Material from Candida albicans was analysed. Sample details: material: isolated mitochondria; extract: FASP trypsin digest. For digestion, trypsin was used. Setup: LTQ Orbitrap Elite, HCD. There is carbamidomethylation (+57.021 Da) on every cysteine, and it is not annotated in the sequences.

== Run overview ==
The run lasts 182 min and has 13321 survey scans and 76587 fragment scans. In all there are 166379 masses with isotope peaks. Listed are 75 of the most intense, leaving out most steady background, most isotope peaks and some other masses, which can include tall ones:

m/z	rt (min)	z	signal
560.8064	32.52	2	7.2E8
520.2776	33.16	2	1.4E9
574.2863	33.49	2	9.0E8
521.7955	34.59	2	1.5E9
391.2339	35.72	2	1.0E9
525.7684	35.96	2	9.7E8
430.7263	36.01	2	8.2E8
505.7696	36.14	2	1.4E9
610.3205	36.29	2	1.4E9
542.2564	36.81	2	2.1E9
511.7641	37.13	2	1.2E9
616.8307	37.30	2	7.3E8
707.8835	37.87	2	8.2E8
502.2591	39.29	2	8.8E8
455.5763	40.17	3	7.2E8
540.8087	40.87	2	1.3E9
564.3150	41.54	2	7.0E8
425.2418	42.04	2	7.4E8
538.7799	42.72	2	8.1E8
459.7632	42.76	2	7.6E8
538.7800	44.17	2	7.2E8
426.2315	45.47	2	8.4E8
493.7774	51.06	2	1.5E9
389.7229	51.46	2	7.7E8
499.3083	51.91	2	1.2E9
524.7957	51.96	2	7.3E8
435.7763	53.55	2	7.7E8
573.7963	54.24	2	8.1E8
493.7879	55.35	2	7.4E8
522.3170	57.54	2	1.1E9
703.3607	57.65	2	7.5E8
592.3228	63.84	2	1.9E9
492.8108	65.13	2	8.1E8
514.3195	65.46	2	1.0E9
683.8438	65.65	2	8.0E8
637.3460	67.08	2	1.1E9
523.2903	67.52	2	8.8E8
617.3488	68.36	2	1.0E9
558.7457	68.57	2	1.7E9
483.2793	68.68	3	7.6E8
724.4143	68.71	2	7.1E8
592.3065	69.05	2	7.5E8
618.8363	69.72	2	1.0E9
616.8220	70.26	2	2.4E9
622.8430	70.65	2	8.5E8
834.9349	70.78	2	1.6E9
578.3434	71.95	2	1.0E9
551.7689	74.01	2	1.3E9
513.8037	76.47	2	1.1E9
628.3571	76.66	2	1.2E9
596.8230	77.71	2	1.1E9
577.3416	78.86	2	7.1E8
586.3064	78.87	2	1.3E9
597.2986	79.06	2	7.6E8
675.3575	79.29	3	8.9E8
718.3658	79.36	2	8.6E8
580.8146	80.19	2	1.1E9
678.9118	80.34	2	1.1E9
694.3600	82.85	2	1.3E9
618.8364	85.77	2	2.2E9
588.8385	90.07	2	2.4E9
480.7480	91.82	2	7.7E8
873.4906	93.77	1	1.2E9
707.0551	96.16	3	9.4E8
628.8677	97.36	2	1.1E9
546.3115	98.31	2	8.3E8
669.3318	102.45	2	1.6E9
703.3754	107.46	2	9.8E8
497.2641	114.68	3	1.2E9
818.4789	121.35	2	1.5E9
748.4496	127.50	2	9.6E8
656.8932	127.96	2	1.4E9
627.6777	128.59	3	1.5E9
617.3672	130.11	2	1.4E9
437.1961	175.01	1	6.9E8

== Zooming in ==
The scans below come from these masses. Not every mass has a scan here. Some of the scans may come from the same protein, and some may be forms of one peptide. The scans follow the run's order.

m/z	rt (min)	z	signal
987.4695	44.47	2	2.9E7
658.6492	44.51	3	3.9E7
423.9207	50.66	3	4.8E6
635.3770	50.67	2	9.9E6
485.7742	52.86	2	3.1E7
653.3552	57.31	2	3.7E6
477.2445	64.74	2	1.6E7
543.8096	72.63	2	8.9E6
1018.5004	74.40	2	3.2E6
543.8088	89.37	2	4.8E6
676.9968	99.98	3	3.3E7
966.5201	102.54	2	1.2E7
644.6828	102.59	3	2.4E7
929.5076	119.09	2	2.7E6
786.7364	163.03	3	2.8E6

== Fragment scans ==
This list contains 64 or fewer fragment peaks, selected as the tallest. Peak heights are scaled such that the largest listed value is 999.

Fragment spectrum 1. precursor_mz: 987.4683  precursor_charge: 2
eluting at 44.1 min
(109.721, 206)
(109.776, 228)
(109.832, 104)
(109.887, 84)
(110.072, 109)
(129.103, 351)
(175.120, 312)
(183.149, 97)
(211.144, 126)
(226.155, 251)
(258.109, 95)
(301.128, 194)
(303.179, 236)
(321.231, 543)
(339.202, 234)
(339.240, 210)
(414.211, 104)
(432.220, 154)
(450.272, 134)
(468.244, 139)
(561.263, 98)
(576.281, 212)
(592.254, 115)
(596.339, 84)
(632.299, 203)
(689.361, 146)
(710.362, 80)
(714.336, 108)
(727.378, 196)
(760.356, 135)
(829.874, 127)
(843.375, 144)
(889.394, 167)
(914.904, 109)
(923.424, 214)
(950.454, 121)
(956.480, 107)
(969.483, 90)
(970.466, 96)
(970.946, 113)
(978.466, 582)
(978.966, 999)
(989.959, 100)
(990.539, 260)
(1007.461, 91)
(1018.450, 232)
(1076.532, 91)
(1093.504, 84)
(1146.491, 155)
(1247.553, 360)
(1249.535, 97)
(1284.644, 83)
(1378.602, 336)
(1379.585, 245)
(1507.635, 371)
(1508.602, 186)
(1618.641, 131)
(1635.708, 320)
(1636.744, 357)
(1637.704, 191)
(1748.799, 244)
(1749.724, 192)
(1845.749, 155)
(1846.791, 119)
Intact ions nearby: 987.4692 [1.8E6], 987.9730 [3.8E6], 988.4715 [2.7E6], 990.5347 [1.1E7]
Annotated peaks:
| m/z | ion |
|---|---|
| 175.12 | y1 |
| 303.18 | y3 |
| 432.22 | y4 |
| 561.26 | y5 |
| 632.30 | y6 |
| 760.36 | y7 |
| 889.39 | y8 |
| 1018.45 | y9 |
| 1146.49 | y10 |
| 1247.55 | y11 |
| 1378.60 | y12 |
| 1507.64 | y13 |
| 1635.71 | y14 |
| 1748.80 | y15 |
| 923.42 | y16²⁺ |
| 226.16 | b2 |
| 339.24 | b3 |
| 596.34 | b5 |
| 727.38 | b6 |
| 956.48 | b8 |
| 414.21 | y4-H2O |
| 1618.64 | y14-NH3 |
| 914.90 | y16-NH3²⁺ |
| 321.23 | b3-H2O |
| 450.27 | b4-NH3 |
| 710.36 | b6-NH3 |
| 978.47 | precursor-H2O²⁺ |
| 978.97 | precursor-NH3²⁺ |
| 183.15 | int(PL-CO) |
| 211.14 | int(PL) |
| 258.11 | int(QE) |
| 339.20 | int(PLQ) |
| 468.24 | int(PLQE) |
Putative IDs:
* KPLQEMTQEEQAEEGAR: 99%

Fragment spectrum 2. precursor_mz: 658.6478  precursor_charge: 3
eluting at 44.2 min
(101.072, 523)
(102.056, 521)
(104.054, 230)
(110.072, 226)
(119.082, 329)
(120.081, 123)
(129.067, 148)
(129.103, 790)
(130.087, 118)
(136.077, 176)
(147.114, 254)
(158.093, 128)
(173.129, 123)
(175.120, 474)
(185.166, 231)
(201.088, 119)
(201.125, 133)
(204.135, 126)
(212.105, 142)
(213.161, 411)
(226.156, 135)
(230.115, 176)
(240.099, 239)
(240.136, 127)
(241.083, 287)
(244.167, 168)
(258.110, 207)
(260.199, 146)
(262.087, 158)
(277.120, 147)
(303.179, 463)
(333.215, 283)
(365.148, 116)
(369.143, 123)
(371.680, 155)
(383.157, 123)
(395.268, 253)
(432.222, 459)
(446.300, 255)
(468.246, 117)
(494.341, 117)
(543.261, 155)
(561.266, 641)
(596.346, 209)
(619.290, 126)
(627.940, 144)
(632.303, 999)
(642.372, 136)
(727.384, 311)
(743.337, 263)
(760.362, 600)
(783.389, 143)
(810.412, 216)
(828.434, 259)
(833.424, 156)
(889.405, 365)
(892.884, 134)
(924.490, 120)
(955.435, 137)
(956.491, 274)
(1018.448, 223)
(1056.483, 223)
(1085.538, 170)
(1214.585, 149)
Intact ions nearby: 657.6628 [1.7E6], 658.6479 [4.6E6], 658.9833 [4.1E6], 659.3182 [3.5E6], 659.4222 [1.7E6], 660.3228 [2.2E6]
Same neutral mass as scan 1, at another charge and at about the same time. Recurring here: that scan's y1, y3, y4, y5, y6, y7, y8 and y9.
Annotated peaks:
| m/z | ion |
|---|---|
| 175.12 | y1 |
| 303.18 | y3 |
| 432.22 | y4 |
| 561.27 | y5 |
| 632.30 | y6 |
| 760.36 | y7 |
| 889.41 | y8 |
| 1018.45 | y9 |
| 226.16 | b2 |
| 596.35 | b5 |
| 727.38 | b6 |
| 828.43 | b7 |
| 956.49 | b8 |
| 1085.54 | b9 |
| 1214.59 | b10 |
| 158.09 | y1-NH3 |
| 743.34 | y7-NH3 |
| 371.68 | y7-H2O²⁺ |
| 129.07 | int(GA) |
| 201.09 | int(AE) |
| 212.11 | int(TQ-H2O) |
| 230.12 | int(TQ) |
| 240.10 | int(QE-H2O) |
| 258.11 | int(QE) |
| 468.25 | int(PLQE) |
| 101.07 | Imm-Q |
| 102.06 | Imm-E |
| 104.05 | Imm-M |
Putative IDs:
* KPLQEMTQEEQAEEGAR: 99%

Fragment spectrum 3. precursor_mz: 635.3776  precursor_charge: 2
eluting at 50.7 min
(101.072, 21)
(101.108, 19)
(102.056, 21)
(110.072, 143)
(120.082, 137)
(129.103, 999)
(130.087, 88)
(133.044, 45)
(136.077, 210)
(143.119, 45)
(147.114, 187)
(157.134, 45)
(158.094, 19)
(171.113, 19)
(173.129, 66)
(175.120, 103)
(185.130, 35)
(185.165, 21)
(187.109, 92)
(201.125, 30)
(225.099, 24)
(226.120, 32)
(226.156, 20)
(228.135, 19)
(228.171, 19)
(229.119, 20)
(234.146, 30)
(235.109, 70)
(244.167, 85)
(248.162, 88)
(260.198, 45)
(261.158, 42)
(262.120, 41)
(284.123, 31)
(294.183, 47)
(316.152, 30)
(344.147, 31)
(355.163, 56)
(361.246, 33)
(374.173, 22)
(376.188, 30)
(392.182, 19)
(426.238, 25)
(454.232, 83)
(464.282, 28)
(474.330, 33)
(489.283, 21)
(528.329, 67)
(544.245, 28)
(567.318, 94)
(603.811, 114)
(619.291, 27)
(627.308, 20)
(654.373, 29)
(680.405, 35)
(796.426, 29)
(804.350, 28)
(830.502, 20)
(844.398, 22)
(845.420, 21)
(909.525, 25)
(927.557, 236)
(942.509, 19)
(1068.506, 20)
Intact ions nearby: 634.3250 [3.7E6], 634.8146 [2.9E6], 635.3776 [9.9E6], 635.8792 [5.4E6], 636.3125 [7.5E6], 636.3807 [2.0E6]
Annotated peaks:
| m/z | ion |
|---|---|
| 147.11 | y1 |
| 248.16 | y2 |
| 361.25 | y3 |
| 474.33 | y4 |
| 830.50 | y8 |
| 927.56 | y9 |
| 464.28 | y9²⁺ |
| 528.33 | y10²⁺ |
| 796.43 | b8 |
| 129.10 | y1-H2O |
| 130.09 | y1-NH3 |
| 187.11 | a2 |
| 284.12 | int(PGE) |
| 355.16 | int(PGEA) |
| 454.23 | int(PGEAV) |
| 567.32 | int(PGEAVI) |
| 101.11 | Imm-K |
| 102.06 | Imm-E |
Putative IDs:
* DVKPGEAVIITK: 99%

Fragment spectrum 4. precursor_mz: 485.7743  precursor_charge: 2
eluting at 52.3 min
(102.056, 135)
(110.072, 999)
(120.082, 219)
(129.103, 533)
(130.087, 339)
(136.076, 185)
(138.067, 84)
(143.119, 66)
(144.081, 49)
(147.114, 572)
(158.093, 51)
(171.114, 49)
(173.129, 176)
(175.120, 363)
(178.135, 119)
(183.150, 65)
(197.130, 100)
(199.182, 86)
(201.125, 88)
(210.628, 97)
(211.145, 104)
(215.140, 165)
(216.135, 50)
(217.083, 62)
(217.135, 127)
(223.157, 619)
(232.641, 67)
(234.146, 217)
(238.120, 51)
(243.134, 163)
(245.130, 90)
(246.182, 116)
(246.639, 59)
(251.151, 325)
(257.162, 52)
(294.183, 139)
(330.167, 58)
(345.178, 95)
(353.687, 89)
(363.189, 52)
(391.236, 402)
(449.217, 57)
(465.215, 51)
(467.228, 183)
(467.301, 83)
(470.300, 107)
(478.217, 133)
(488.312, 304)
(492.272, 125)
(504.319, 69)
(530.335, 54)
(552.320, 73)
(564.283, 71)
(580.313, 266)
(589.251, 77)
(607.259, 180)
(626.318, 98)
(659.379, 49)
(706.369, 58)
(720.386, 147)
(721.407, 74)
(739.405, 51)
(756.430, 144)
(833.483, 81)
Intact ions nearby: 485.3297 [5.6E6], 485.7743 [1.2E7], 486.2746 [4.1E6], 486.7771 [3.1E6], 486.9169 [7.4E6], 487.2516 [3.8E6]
Annotated peaks:
| m/z | ion |
|---|---|
| 147.11 | y1 |
| 294.18 | y2 |
| 391.24 | y3 |
| 504.32 | y4 |
| 833.48 | y7 |
| 251.15 | b2 |
| 467.23 | b4 |
| 580.31 | b5 |
| 129.10 | y1-H2O |
| 130.09 | y1-NH3 |
| 449.22 | b4-H2O |
| 223.16 | a2 |
| 552.32 | a5 |
| 173.13 | int(IS-CO) |
| 183.15 | int(LP-CO) |
| 201.13 | int(IS) |
| 211.15 | int(LP) |
| 215.14 | int(EL-CO) |
| 217.08 | int(SE) |
| 217.14 | int(PF-CO) |
| 243.13 | int(EL) |
| 245.13 | int(PF) |
| 330.17 | int(ISE) |
| 102.06 | Imm-E |
| 110.07 | Imm-H |
| 120.08 | Imm-F |
Putative IDs:
* HISELPFK: 98%

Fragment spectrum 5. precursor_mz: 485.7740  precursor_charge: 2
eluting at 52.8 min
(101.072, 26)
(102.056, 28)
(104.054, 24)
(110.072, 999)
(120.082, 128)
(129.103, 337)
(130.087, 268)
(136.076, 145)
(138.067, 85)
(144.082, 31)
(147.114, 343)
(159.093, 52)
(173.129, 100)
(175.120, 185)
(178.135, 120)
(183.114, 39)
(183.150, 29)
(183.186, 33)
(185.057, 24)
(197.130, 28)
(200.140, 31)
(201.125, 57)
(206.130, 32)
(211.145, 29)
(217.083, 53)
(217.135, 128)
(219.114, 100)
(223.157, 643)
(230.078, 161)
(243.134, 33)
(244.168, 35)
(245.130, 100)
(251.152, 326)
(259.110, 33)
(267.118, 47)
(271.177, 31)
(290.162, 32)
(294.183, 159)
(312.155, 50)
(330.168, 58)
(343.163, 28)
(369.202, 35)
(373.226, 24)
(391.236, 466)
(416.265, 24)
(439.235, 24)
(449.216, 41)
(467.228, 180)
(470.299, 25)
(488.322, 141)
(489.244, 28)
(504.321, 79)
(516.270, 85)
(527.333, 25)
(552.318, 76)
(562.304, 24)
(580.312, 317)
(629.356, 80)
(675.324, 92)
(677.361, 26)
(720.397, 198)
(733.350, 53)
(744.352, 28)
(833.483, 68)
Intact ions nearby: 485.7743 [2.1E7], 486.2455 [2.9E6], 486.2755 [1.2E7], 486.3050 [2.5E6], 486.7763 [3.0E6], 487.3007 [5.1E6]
The same precursor as scan 4. Recurring here: that scan's b2, b4, b5, y1, y2, y3, y4 and y7.
Annotated peaks:
| m/z | ion |
|---|---|
| 147.11 | y1 |
| 294.18 | y2 |
| 391.24 | y3 |
| 504.32 | y4 |
| 720.40 | y6 |
| 833.48 | y7 |
| 251.15 | b2 |
| 467.23 | b4 |
| 580.31 | b5 |
| 677.36 | b6 |
| 129.10 | y1-H2O |
| 130.09 | y1-NH3 |
| 373.23 | y3-H2O |
| 449.22 | b4-H2O |
| 562.30 | b5-H2O |
| 223.16 | a2 |
| 439.24 | a4 |
| 552.32 | a5 |
| 173.13 | int(IS-CO) |
| 183.11 | int(IS-H2O) |
| 183.15 | int(LP-CO) |
| 201.13 | int(IS) |
| 211.15 | int(LP) |
| 217.08 | int(SE) |
| 217.14 | int(PF-CO) |
| 243.13 | int(EL) |
| 245.13 | int(PF) |
| 312.16 | int(ISE-H2O) |
| 330.17 | int(ISE) |
| 102.06 | Imm-E |
| 110.07 | Imm-H |
| 120.08 | Imm-F |
Putative IDs:
* HISELPFK: 99%

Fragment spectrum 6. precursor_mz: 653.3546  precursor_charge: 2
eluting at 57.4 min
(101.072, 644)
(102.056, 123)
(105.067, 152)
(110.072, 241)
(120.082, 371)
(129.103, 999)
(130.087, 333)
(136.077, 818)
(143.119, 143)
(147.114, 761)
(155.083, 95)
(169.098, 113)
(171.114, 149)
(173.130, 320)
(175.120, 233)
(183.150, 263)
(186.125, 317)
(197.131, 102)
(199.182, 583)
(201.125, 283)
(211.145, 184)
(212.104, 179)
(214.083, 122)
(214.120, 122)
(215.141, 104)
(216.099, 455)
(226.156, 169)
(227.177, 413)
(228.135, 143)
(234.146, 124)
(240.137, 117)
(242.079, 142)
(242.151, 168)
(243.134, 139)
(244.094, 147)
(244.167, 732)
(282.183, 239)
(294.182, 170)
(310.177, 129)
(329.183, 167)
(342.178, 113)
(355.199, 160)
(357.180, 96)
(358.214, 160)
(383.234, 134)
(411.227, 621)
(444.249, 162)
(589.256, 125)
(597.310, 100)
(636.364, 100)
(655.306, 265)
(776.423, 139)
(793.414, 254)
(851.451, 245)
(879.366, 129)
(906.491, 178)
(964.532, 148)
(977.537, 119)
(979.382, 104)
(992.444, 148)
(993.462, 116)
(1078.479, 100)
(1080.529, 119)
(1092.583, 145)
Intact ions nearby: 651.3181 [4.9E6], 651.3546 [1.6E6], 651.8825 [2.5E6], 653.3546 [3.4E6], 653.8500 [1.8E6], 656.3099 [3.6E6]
Annotated peaks:
| m/z | ion |
|---|---|
| 147.11 | y1 |
| 793.41 | y8 |
| 906.49 | y9 |
| 977.54 | y10 |
| 201.13 | b2 |
| 329.18 | b3 |
| 129.10 | y1-H2O |
| 130.09 | y1-NH3 |
| 173.13 | a2 |
| 101.07 | Imm-Q |
Putative IDs:
* SLQALSANSSSLK: 80%
* something else: 20%

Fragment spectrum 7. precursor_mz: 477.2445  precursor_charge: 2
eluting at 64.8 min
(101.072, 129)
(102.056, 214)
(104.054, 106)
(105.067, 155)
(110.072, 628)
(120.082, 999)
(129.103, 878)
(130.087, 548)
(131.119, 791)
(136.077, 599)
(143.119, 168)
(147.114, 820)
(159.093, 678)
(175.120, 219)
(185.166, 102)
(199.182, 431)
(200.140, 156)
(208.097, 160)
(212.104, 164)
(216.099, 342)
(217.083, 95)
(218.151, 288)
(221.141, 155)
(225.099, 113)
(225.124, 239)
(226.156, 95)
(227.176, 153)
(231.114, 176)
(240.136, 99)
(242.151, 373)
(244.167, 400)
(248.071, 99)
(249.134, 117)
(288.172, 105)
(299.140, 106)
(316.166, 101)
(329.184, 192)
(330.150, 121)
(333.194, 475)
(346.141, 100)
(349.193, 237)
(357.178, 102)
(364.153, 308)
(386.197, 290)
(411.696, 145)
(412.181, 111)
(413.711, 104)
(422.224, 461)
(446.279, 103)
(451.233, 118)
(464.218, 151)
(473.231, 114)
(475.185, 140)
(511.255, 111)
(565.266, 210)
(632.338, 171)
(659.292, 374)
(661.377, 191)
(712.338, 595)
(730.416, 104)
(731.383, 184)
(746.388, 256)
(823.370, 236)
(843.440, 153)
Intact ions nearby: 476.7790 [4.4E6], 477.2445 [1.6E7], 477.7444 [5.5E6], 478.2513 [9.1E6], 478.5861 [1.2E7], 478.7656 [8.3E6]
Annotated peaks:
| m/z | ion |
|---|---|
| 147.11 | y1 |
| 218.15 | y2 |
| 349.19 | y3 |
| 464.22 | y4 |
| 565.27 | y5 |
| 712.34 | y6 |
| 242.15 | b2 |
| 129.10 | y1-H2O |
| 130.09 | y1-NH3 |
| 200.14 | y2-H2O |
| 823.37 | y7-NH3 |
| 411.70 | y7-H2O²⁺ |
| 225.12 | b2-NH3 |
| 346.14 | int(FTD-H2O) |
| 364.15 | int(FTD) |
| 101.07 | Imm-Q |
| 104.05 | Imm-M |
| 120.08 | Imm-F |
Putative IDs:
* LQFTDMAK: 99%

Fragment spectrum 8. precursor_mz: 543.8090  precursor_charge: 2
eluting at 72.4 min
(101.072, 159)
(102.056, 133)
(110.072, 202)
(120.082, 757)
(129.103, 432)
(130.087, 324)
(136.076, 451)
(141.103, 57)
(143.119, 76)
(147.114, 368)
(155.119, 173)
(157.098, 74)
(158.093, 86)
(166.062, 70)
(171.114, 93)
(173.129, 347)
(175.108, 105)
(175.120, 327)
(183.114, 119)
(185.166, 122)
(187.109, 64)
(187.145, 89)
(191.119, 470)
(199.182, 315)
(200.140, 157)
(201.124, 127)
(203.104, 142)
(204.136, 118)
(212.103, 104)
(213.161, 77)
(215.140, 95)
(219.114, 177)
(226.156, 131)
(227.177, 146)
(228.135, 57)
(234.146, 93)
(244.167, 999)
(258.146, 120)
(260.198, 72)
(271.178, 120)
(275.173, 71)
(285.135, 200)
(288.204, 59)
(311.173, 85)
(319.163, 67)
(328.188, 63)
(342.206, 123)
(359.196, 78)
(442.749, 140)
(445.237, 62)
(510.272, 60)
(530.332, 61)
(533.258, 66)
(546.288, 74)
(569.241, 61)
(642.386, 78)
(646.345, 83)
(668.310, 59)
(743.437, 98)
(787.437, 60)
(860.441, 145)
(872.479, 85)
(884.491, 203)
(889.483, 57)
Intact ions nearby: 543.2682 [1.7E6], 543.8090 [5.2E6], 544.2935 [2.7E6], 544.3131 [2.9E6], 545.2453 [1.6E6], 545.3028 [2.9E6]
Annotated peaks:
| m/z | ion |
|---|---|
| 147.11 | y1 |
| 244.17 | y2 |
| 359.20 | y3 |
| 533.26 | y5 |
| 646.35 | y6 |
| 860.44 | y8 |
| 227.18 | b2 |
| 342.21 | b3 |
| 129.10 | y1-H2O |
| 130.09 | y1-NH3 |
| 226.16 | y2-H2O |
| 199.18 | a2 |
| 328.19 | int(LDV) |
Putative IDs:
* ILDVLSSDPK: 99%

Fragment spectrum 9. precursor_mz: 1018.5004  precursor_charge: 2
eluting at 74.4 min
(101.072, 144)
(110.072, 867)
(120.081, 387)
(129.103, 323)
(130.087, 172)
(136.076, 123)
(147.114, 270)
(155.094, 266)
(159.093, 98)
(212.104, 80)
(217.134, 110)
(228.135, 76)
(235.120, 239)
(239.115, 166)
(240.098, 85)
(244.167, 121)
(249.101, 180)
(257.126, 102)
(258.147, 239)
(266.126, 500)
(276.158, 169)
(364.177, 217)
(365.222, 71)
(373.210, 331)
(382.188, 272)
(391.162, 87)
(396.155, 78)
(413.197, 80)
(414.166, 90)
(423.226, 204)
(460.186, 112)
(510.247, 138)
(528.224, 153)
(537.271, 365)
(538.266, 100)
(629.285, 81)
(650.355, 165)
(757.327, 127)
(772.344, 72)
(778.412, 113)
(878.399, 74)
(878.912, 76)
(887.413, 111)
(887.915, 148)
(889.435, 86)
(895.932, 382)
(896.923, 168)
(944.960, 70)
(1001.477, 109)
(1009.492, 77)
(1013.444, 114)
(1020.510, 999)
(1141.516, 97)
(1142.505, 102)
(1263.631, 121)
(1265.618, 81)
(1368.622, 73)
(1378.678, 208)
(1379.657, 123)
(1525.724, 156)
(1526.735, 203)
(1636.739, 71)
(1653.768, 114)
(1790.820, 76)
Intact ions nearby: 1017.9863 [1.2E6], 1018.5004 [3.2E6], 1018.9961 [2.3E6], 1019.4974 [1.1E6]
Annotated peaks:
| m/z | ion |
|---|---|
| 147.11 | y1 |
| 276.16 | y2 |
| 423.23 | y3 |
| 537.27 | y4 |
| 650.36 | y5 |
| 778.41 | y6 |
| 1263.63 | y10 |
| 1378.68 | y11 |
| 1525.72 | y12 |
| 1653.77 | y13 |
| 1790.82 | y14 |
| 895.93 | y14²⁺ |
| 382.19 | b3 |
| 510.25 | b4 |
| 772.34 | b6 |
| 629.29 | b10²⁺ |
| 129.10 | y1-H2O |
| 130.09 | y1-NH3 |
| 258.15 | y2-H2O |
| 889.44 | y7-NH3 |
| 1636.74 | y13-NH3 |
| 887.41 | y14-NH3²⁺ |
| 364.18 | b3-H2O |
| 1368.62 | b11-NH3 |
| 217.13 | a2 |
| 1009.49 | precursor-NH3²⁺ |
| 228.14 | int(LN) |
| 235.12 | int(PH) |
| 257.13 | int(QQ) |
| 266.13 | int(HQ) |
| 391.16 | int(QFD) |
| 413.20 | int(HQF) |
| 528.22 | int(HQFD) |
| 101.07 | Imm-Q |
| 110.07 | Imm-H |
| 120.08 | Imm-F |
| 887.92 | y14-NH3²⁺ M+1 |
| 1526.74 | y12 M+1 |
Putative IDs:
* FPHQFDTQQQQLNFEK at M+1: 90%

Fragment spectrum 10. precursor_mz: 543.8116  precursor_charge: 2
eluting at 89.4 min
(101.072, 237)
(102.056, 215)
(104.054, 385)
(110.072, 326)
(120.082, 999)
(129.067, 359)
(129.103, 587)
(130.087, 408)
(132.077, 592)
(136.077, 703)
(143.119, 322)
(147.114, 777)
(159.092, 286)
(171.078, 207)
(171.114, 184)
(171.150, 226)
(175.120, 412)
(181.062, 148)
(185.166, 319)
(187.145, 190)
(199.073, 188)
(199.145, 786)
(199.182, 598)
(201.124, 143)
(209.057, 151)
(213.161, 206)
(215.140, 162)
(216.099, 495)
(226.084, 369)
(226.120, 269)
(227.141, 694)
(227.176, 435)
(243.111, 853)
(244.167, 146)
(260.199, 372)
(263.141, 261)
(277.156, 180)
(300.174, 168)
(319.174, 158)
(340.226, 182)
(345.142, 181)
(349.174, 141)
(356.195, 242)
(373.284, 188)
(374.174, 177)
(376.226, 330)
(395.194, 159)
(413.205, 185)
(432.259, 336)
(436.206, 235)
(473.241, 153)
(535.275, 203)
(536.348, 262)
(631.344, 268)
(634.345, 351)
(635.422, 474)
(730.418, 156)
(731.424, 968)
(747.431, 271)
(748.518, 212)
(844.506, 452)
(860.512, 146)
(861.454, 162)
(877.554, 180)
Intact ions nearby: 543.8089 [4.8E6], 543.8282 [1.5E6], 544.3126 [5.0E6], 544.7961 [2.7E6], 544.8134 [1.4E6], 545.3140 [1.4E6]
Annotated peaks:
| m/z | ion |
|---|---|
| 175.12 | y1 |
| 319.17 | y3 |
| 432.26 | y4 |
| 731.42 | y6 |
| 844.51 | y7 |
| 243.11 | b2 |
| 356.20 | b3 |
| 226.08 | b2-NH3 |
| 101.07 | Imm-Q |
| 159.09 | Imm-W |
Putative IDs:
* NQIWIISGR: 98%

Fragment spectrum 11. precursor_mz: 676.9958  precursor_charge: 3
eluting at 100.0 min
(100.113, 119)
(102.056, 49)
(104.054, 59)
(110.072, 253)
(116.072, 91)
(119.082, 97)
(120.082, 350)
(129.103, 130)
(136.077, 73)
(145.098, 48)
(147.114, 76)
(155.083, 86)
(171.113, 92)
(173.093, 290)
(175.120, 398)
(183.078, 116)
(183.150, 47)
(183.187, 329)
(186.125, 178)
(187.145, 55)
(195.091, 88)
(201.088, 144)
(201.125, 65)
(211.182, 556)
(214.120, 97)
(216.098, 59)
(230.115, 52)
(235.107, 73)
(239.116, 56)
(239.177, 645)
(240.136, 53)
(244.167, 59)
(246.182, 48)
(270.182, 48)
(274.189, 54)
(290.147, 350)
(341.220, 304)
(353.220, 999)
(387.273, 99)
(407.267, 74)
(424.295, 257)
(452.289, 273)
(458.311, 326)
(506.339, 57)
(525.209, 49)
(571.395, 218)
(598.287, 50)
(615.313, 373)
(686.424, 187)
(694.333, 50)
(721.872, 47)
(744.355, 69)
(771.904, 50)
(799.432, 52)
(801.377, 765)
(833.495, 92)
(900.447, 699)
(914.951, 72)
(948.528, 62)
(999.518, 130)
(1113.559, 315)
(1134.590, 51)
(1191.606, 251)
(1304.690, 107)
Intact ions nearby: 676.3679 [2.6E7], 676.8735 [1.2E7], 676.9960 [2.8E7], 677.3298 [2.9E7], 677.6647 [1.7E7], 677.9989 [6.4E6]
Annotated peaks: -
Putative IDs: unidentified

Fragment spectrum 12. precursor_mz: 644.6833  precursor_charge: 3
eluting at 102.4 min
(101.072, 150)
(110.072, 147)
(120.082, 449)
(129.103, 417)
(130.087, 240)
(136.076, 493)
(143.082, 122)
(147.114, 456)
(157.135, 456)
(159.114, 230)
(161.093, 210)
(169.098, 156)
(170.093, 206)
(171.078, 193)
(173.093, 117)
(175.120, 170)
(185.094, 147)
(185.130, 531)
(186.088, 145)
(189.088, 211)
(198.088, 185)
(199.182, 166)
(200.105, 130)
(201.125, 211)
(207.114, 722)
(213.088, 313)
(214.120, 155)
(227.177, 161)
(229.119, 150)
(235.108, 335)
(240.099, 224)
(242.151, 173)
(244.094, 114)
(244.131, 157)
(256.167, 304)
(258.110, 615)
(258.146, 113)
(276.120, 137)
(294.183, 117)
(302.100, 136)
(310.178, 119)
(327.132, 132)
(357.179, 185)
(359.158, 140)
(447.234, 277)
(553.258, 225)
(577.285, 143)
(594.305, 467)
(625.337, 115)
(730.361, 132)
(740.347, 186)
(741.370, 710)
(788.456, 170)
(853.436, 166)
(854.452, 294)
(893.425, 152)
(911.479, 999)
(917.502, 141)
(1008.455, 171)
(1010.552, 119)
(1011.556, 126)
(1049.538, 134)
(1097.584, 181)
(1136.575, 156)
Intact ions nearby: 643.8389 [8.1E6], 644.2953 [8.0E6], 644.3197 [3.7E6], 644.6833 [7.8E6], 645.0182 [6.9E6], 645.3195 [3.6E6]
Annotated peaks:
| m/z | ion |
|---|---|
| 147.11 | y1 |
| 310.18 | y2 |
| 1136.58 | y9 |
| 625.34 | y10²⁺ |
| 214.12 | b2 |
| 129.10 | y1-H2O |
| 130.09 | y1-NH3 |
| 101.07 | Imm-Q |
| 110.07 | Imm-H |
| 136.08 | Imm-Y |
Putative IDs:
* VNQDILLYDNHLIAYK: 90%
Looks chimeric with: TSSVGLFFGAGSR (2+), giving y1 175.12, b2 189.09, b3 276.12, y5 447.23, y6 594.31, y7 741.37, y8 854.45, y9 911.48, y10 1010.55, y11 1097.58

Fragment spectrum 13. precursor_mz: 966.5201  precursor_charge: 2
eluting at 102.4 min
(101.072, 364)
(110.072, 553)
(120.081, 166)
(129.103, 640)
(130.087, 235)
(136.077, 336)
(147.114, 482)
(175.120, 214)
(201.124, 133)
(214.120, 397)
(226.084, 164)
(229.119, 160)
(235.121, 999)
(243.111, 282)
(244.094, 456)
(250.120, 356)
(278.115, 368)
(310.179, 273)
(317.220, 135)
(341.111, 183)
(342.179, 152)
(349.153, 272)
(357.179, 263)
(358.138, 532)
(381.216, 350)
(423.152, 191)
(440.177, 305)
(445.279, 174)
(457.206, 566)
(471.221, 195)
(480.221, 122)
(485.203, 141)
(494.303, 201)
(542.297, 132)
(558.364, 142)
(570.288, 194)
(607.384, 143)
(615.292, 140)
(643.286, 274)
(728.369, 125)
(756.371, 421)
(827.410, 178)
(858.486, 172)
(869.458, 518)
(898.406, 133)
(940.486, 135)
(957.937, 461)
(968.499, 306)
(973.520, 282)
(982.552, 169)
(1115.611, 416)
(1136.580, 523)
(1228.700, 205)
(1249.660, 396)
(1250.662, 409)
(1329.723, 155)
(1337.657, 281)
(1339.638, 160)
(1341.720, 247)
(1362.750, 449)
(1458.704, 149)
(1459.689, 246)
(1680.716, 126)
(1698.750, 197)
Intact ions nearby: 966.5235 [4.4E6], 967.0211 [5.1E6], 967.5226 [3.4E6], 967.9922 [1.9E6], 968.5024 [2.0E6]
Same neutral mass as scan 12, in a different charge state and at about the same time. Recurring here: that scan's b2, y1, y2 and y9.
Annotated peaks:
| m/z | ion |
|---|---|
| 147.11 | y1 |
| 310.18 | y2 |
| 381.22 | y3 |
| 494.30 | y4 |
| 607.38 | y5 |
| 858.49 | y7 |
| 973.52 | y8 |
| 1136.58 | y9 |
| 1249.66 | y10 |
| 1362.75 | y11 |
| 214.12 | b2 |
| 342.18 | b3 |
| 457.21 | b4 |
| 570.29 | b5 |
| 129.10 | y1-H2O |
| 130.09 | y1-NH3 |
| 440.18 | b4-NH3 |
| 542.30 | a5 |
| 357.18 | int(QDI) |
| 358.14 | int(NQD) |
| 471.22 | int(NQDI) |
| 480.22 | int(DNHL) |
| 101.07 | Imm-Q |
| 110.07 | Imm-H |
| 136.08 | Imm-Y |
| 1250.66 | y10 M+1 |
Putative IDs:
* VNQDILLYDNHLIAYK: 99%

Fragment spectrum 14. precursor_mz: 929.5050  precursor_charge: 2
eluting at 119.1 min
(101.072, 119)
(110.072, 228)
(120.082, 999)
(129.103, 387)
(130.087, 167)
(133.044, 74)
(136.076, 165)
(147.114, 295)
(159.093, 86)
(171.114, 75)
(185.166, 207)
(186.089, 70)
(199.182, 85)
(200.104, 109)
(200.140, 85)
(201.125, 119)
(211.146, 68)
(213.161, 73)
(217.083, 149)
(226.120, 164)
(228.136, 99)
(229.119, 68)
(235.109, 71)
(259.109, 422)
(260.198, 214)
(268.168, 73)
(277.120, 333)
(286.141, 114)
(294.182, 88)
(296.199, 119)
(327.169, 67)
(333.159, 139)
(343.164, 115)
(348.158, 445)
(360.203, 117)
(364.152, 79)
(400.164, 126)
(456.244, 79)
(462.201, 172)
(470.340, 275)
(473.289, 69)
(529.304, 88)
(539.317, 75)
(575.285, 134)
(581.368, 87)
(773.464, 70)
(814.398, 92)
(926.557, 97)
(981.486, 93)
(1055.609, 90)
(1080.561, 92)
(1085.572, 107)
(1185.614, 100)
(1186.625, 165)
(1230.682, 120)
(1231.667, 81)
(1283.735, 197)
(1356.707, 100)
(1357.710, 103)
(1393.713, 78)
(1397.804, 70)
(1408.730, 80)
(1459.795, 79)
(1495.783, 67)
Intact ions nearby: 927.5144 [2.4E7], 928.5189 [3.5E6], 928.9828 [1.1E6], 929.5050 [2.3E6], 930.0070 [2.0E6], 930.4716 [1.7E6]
Annotated peaks:
| m/z | ion |
|---|---|
| 147.11 | y1 |
| 260.20 | y2 |
| 470.34 | y4 |
| 1055.61 | y9 |
| 1283.74 | y11 |
| 277.12 | b2 |
| 348.16 | b3 |
| 462.20 | b4 |
| 575.29 | b5 |
| 129.10 | y1-H2O |
| 130.09 | y1-NH3 |
| 581.37 | y5-H2O |
| 259.11 | b2-H2O |
| 186.09 | int(AN) |
| 200.10 | int(AQ) |
| 200.14 | int(NI-CO) |
| 201.13 | int(ID-CO) |
| 211.15 | int(PL) |
| 228.14 | int(NI) |
| 229.12 | int(ID) |
| 333.16 | int(FAN) |
| 343.16 | int(NID) |
| 456.24 | int(NIDL) |
| 101.07 | Imm-Q |
| 120.08 | Imm-F |
Putative IDs:
* (+42.01)-SFANIDLEAQKEPLLK: 99%

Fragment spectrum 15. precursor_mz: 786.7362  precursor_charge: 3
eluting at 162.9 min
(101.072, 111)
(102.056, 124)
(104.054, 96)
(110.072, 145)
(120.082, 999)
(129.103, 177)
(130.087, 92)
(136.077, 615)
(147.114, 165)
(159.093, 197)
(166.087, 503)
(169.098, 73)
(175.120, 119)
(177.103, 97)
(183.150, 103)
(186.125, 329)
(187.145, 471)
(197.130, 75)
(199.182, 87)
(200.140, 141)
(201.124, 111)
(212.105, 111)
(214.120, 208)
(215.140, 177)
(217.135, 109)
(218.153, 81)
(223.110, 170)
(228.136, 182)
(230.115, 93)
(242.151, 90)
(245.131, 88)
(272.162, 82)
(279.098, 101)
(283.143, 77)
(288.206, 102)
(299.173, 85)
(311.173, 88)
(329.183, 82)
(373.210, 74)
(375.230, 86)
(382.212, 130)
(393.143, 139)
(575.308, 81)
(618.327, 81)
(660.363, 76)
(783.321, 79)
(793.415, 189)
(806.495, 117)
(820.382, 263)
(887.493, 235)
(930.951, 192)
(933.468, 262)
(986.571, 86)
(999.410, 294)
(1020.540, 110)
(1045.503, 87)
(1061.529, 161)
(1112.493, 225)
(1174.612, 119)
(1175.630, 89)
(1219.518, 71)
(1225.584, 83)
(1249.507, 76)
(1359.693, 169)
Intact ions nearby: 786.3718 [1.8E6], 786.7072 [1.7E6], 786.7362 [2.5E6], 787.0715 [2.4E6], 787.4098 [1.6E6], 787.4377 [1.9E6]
Annotated peaks:
| m/z | ion |
|---|---|
| 147.11 | y1 |
| 375.23 | y3 |
| 575.31 | y5 |
| 793.42 | y7 |
| 1020.54 | y9 |
| 999.41 | b9 |
| 1112.49 | b10 |
| 1225.58 | b11 |
| 129.10 | y1-H2O |
| 130.09 | y1-NH3 |
| 311.17 | int(INT-H2O) |
| 329.18 | int(INT) |
| 102.06 | Imm-E |
| 110.07 | Imm-H |
| 120.08 | Imm-F |
Putative IDs:
* HINTDSDSELLLNIFAAELDK: 90%

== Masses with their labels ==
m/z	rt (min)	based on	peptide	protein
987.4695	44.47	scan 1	KPLQEMTQEEQAEEGAR	TIM22
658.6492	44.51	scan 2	KPLQEMTQEEQAEEGAR	TIM22
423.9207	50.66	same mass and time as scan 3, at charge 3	DVKPGEAVIITK	ADE4
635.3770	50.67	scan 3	DVKPGEAVIITK	ADE4
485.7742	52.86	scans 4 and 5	HISELPFK	TIM22
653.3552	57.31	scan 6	SLQALSANSSSLK (uncertain)	RSE1, if the peptide is right
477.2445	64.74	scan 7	LQFTDMAK	TIM22
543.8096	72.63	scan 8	ILDVLSSDPK	TPS2
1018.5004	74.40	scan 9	FPHQFDTQQQQLNFEK at M+1	Coatomer subunit zeta (Q5A006)
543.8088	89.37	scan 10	NQIWIISGR	TPS2
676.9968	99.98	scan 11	unlabelled	-
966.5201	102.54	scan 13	VNQDILLYDNHLIAYK	Coatomer subunit zeta (Q5A006)
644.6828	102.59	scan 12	VNQDILLYDNHLIAYK	Coatomer subunit zeta (Q5A006)
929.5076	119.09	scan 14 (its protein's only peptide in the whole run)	(+42.01)-SFANIDLEAQKEPLLK	VAM3 (rests on one peptide)
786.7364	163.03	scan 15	HINTDSDSELLLNIFAAELDK	ADE4

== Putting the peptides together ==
- Scans 1, 2, 4, 5 and 7: 3 peptides of Mitochondrial import inner membrane translocase subunit TIM22 (TIM22, A0A1D8PI78). These scans cover residues 15-31, 78-85 and 90-97 of its 184 residues.
- Scans 3 and 15: 2 peptides of Amidophosphoribosyltransferase (ADE4, A0A1D8PE37). These scans cover residues 125-145 and 228-239 of its 541 residues.
- Scans 8 and 10: 2 peptides of Trehalose-phosphatase (TPS2, Q5AI14). These scans cover residues 583-601 of its 888 residues.
- Scans 9, 12 and 13: 2 peptides of Coatomer subunit zeta (CAALFM_CR03600CA, Q5A006). These scans cover residues 43-58 and 67-82 of its 200 residues.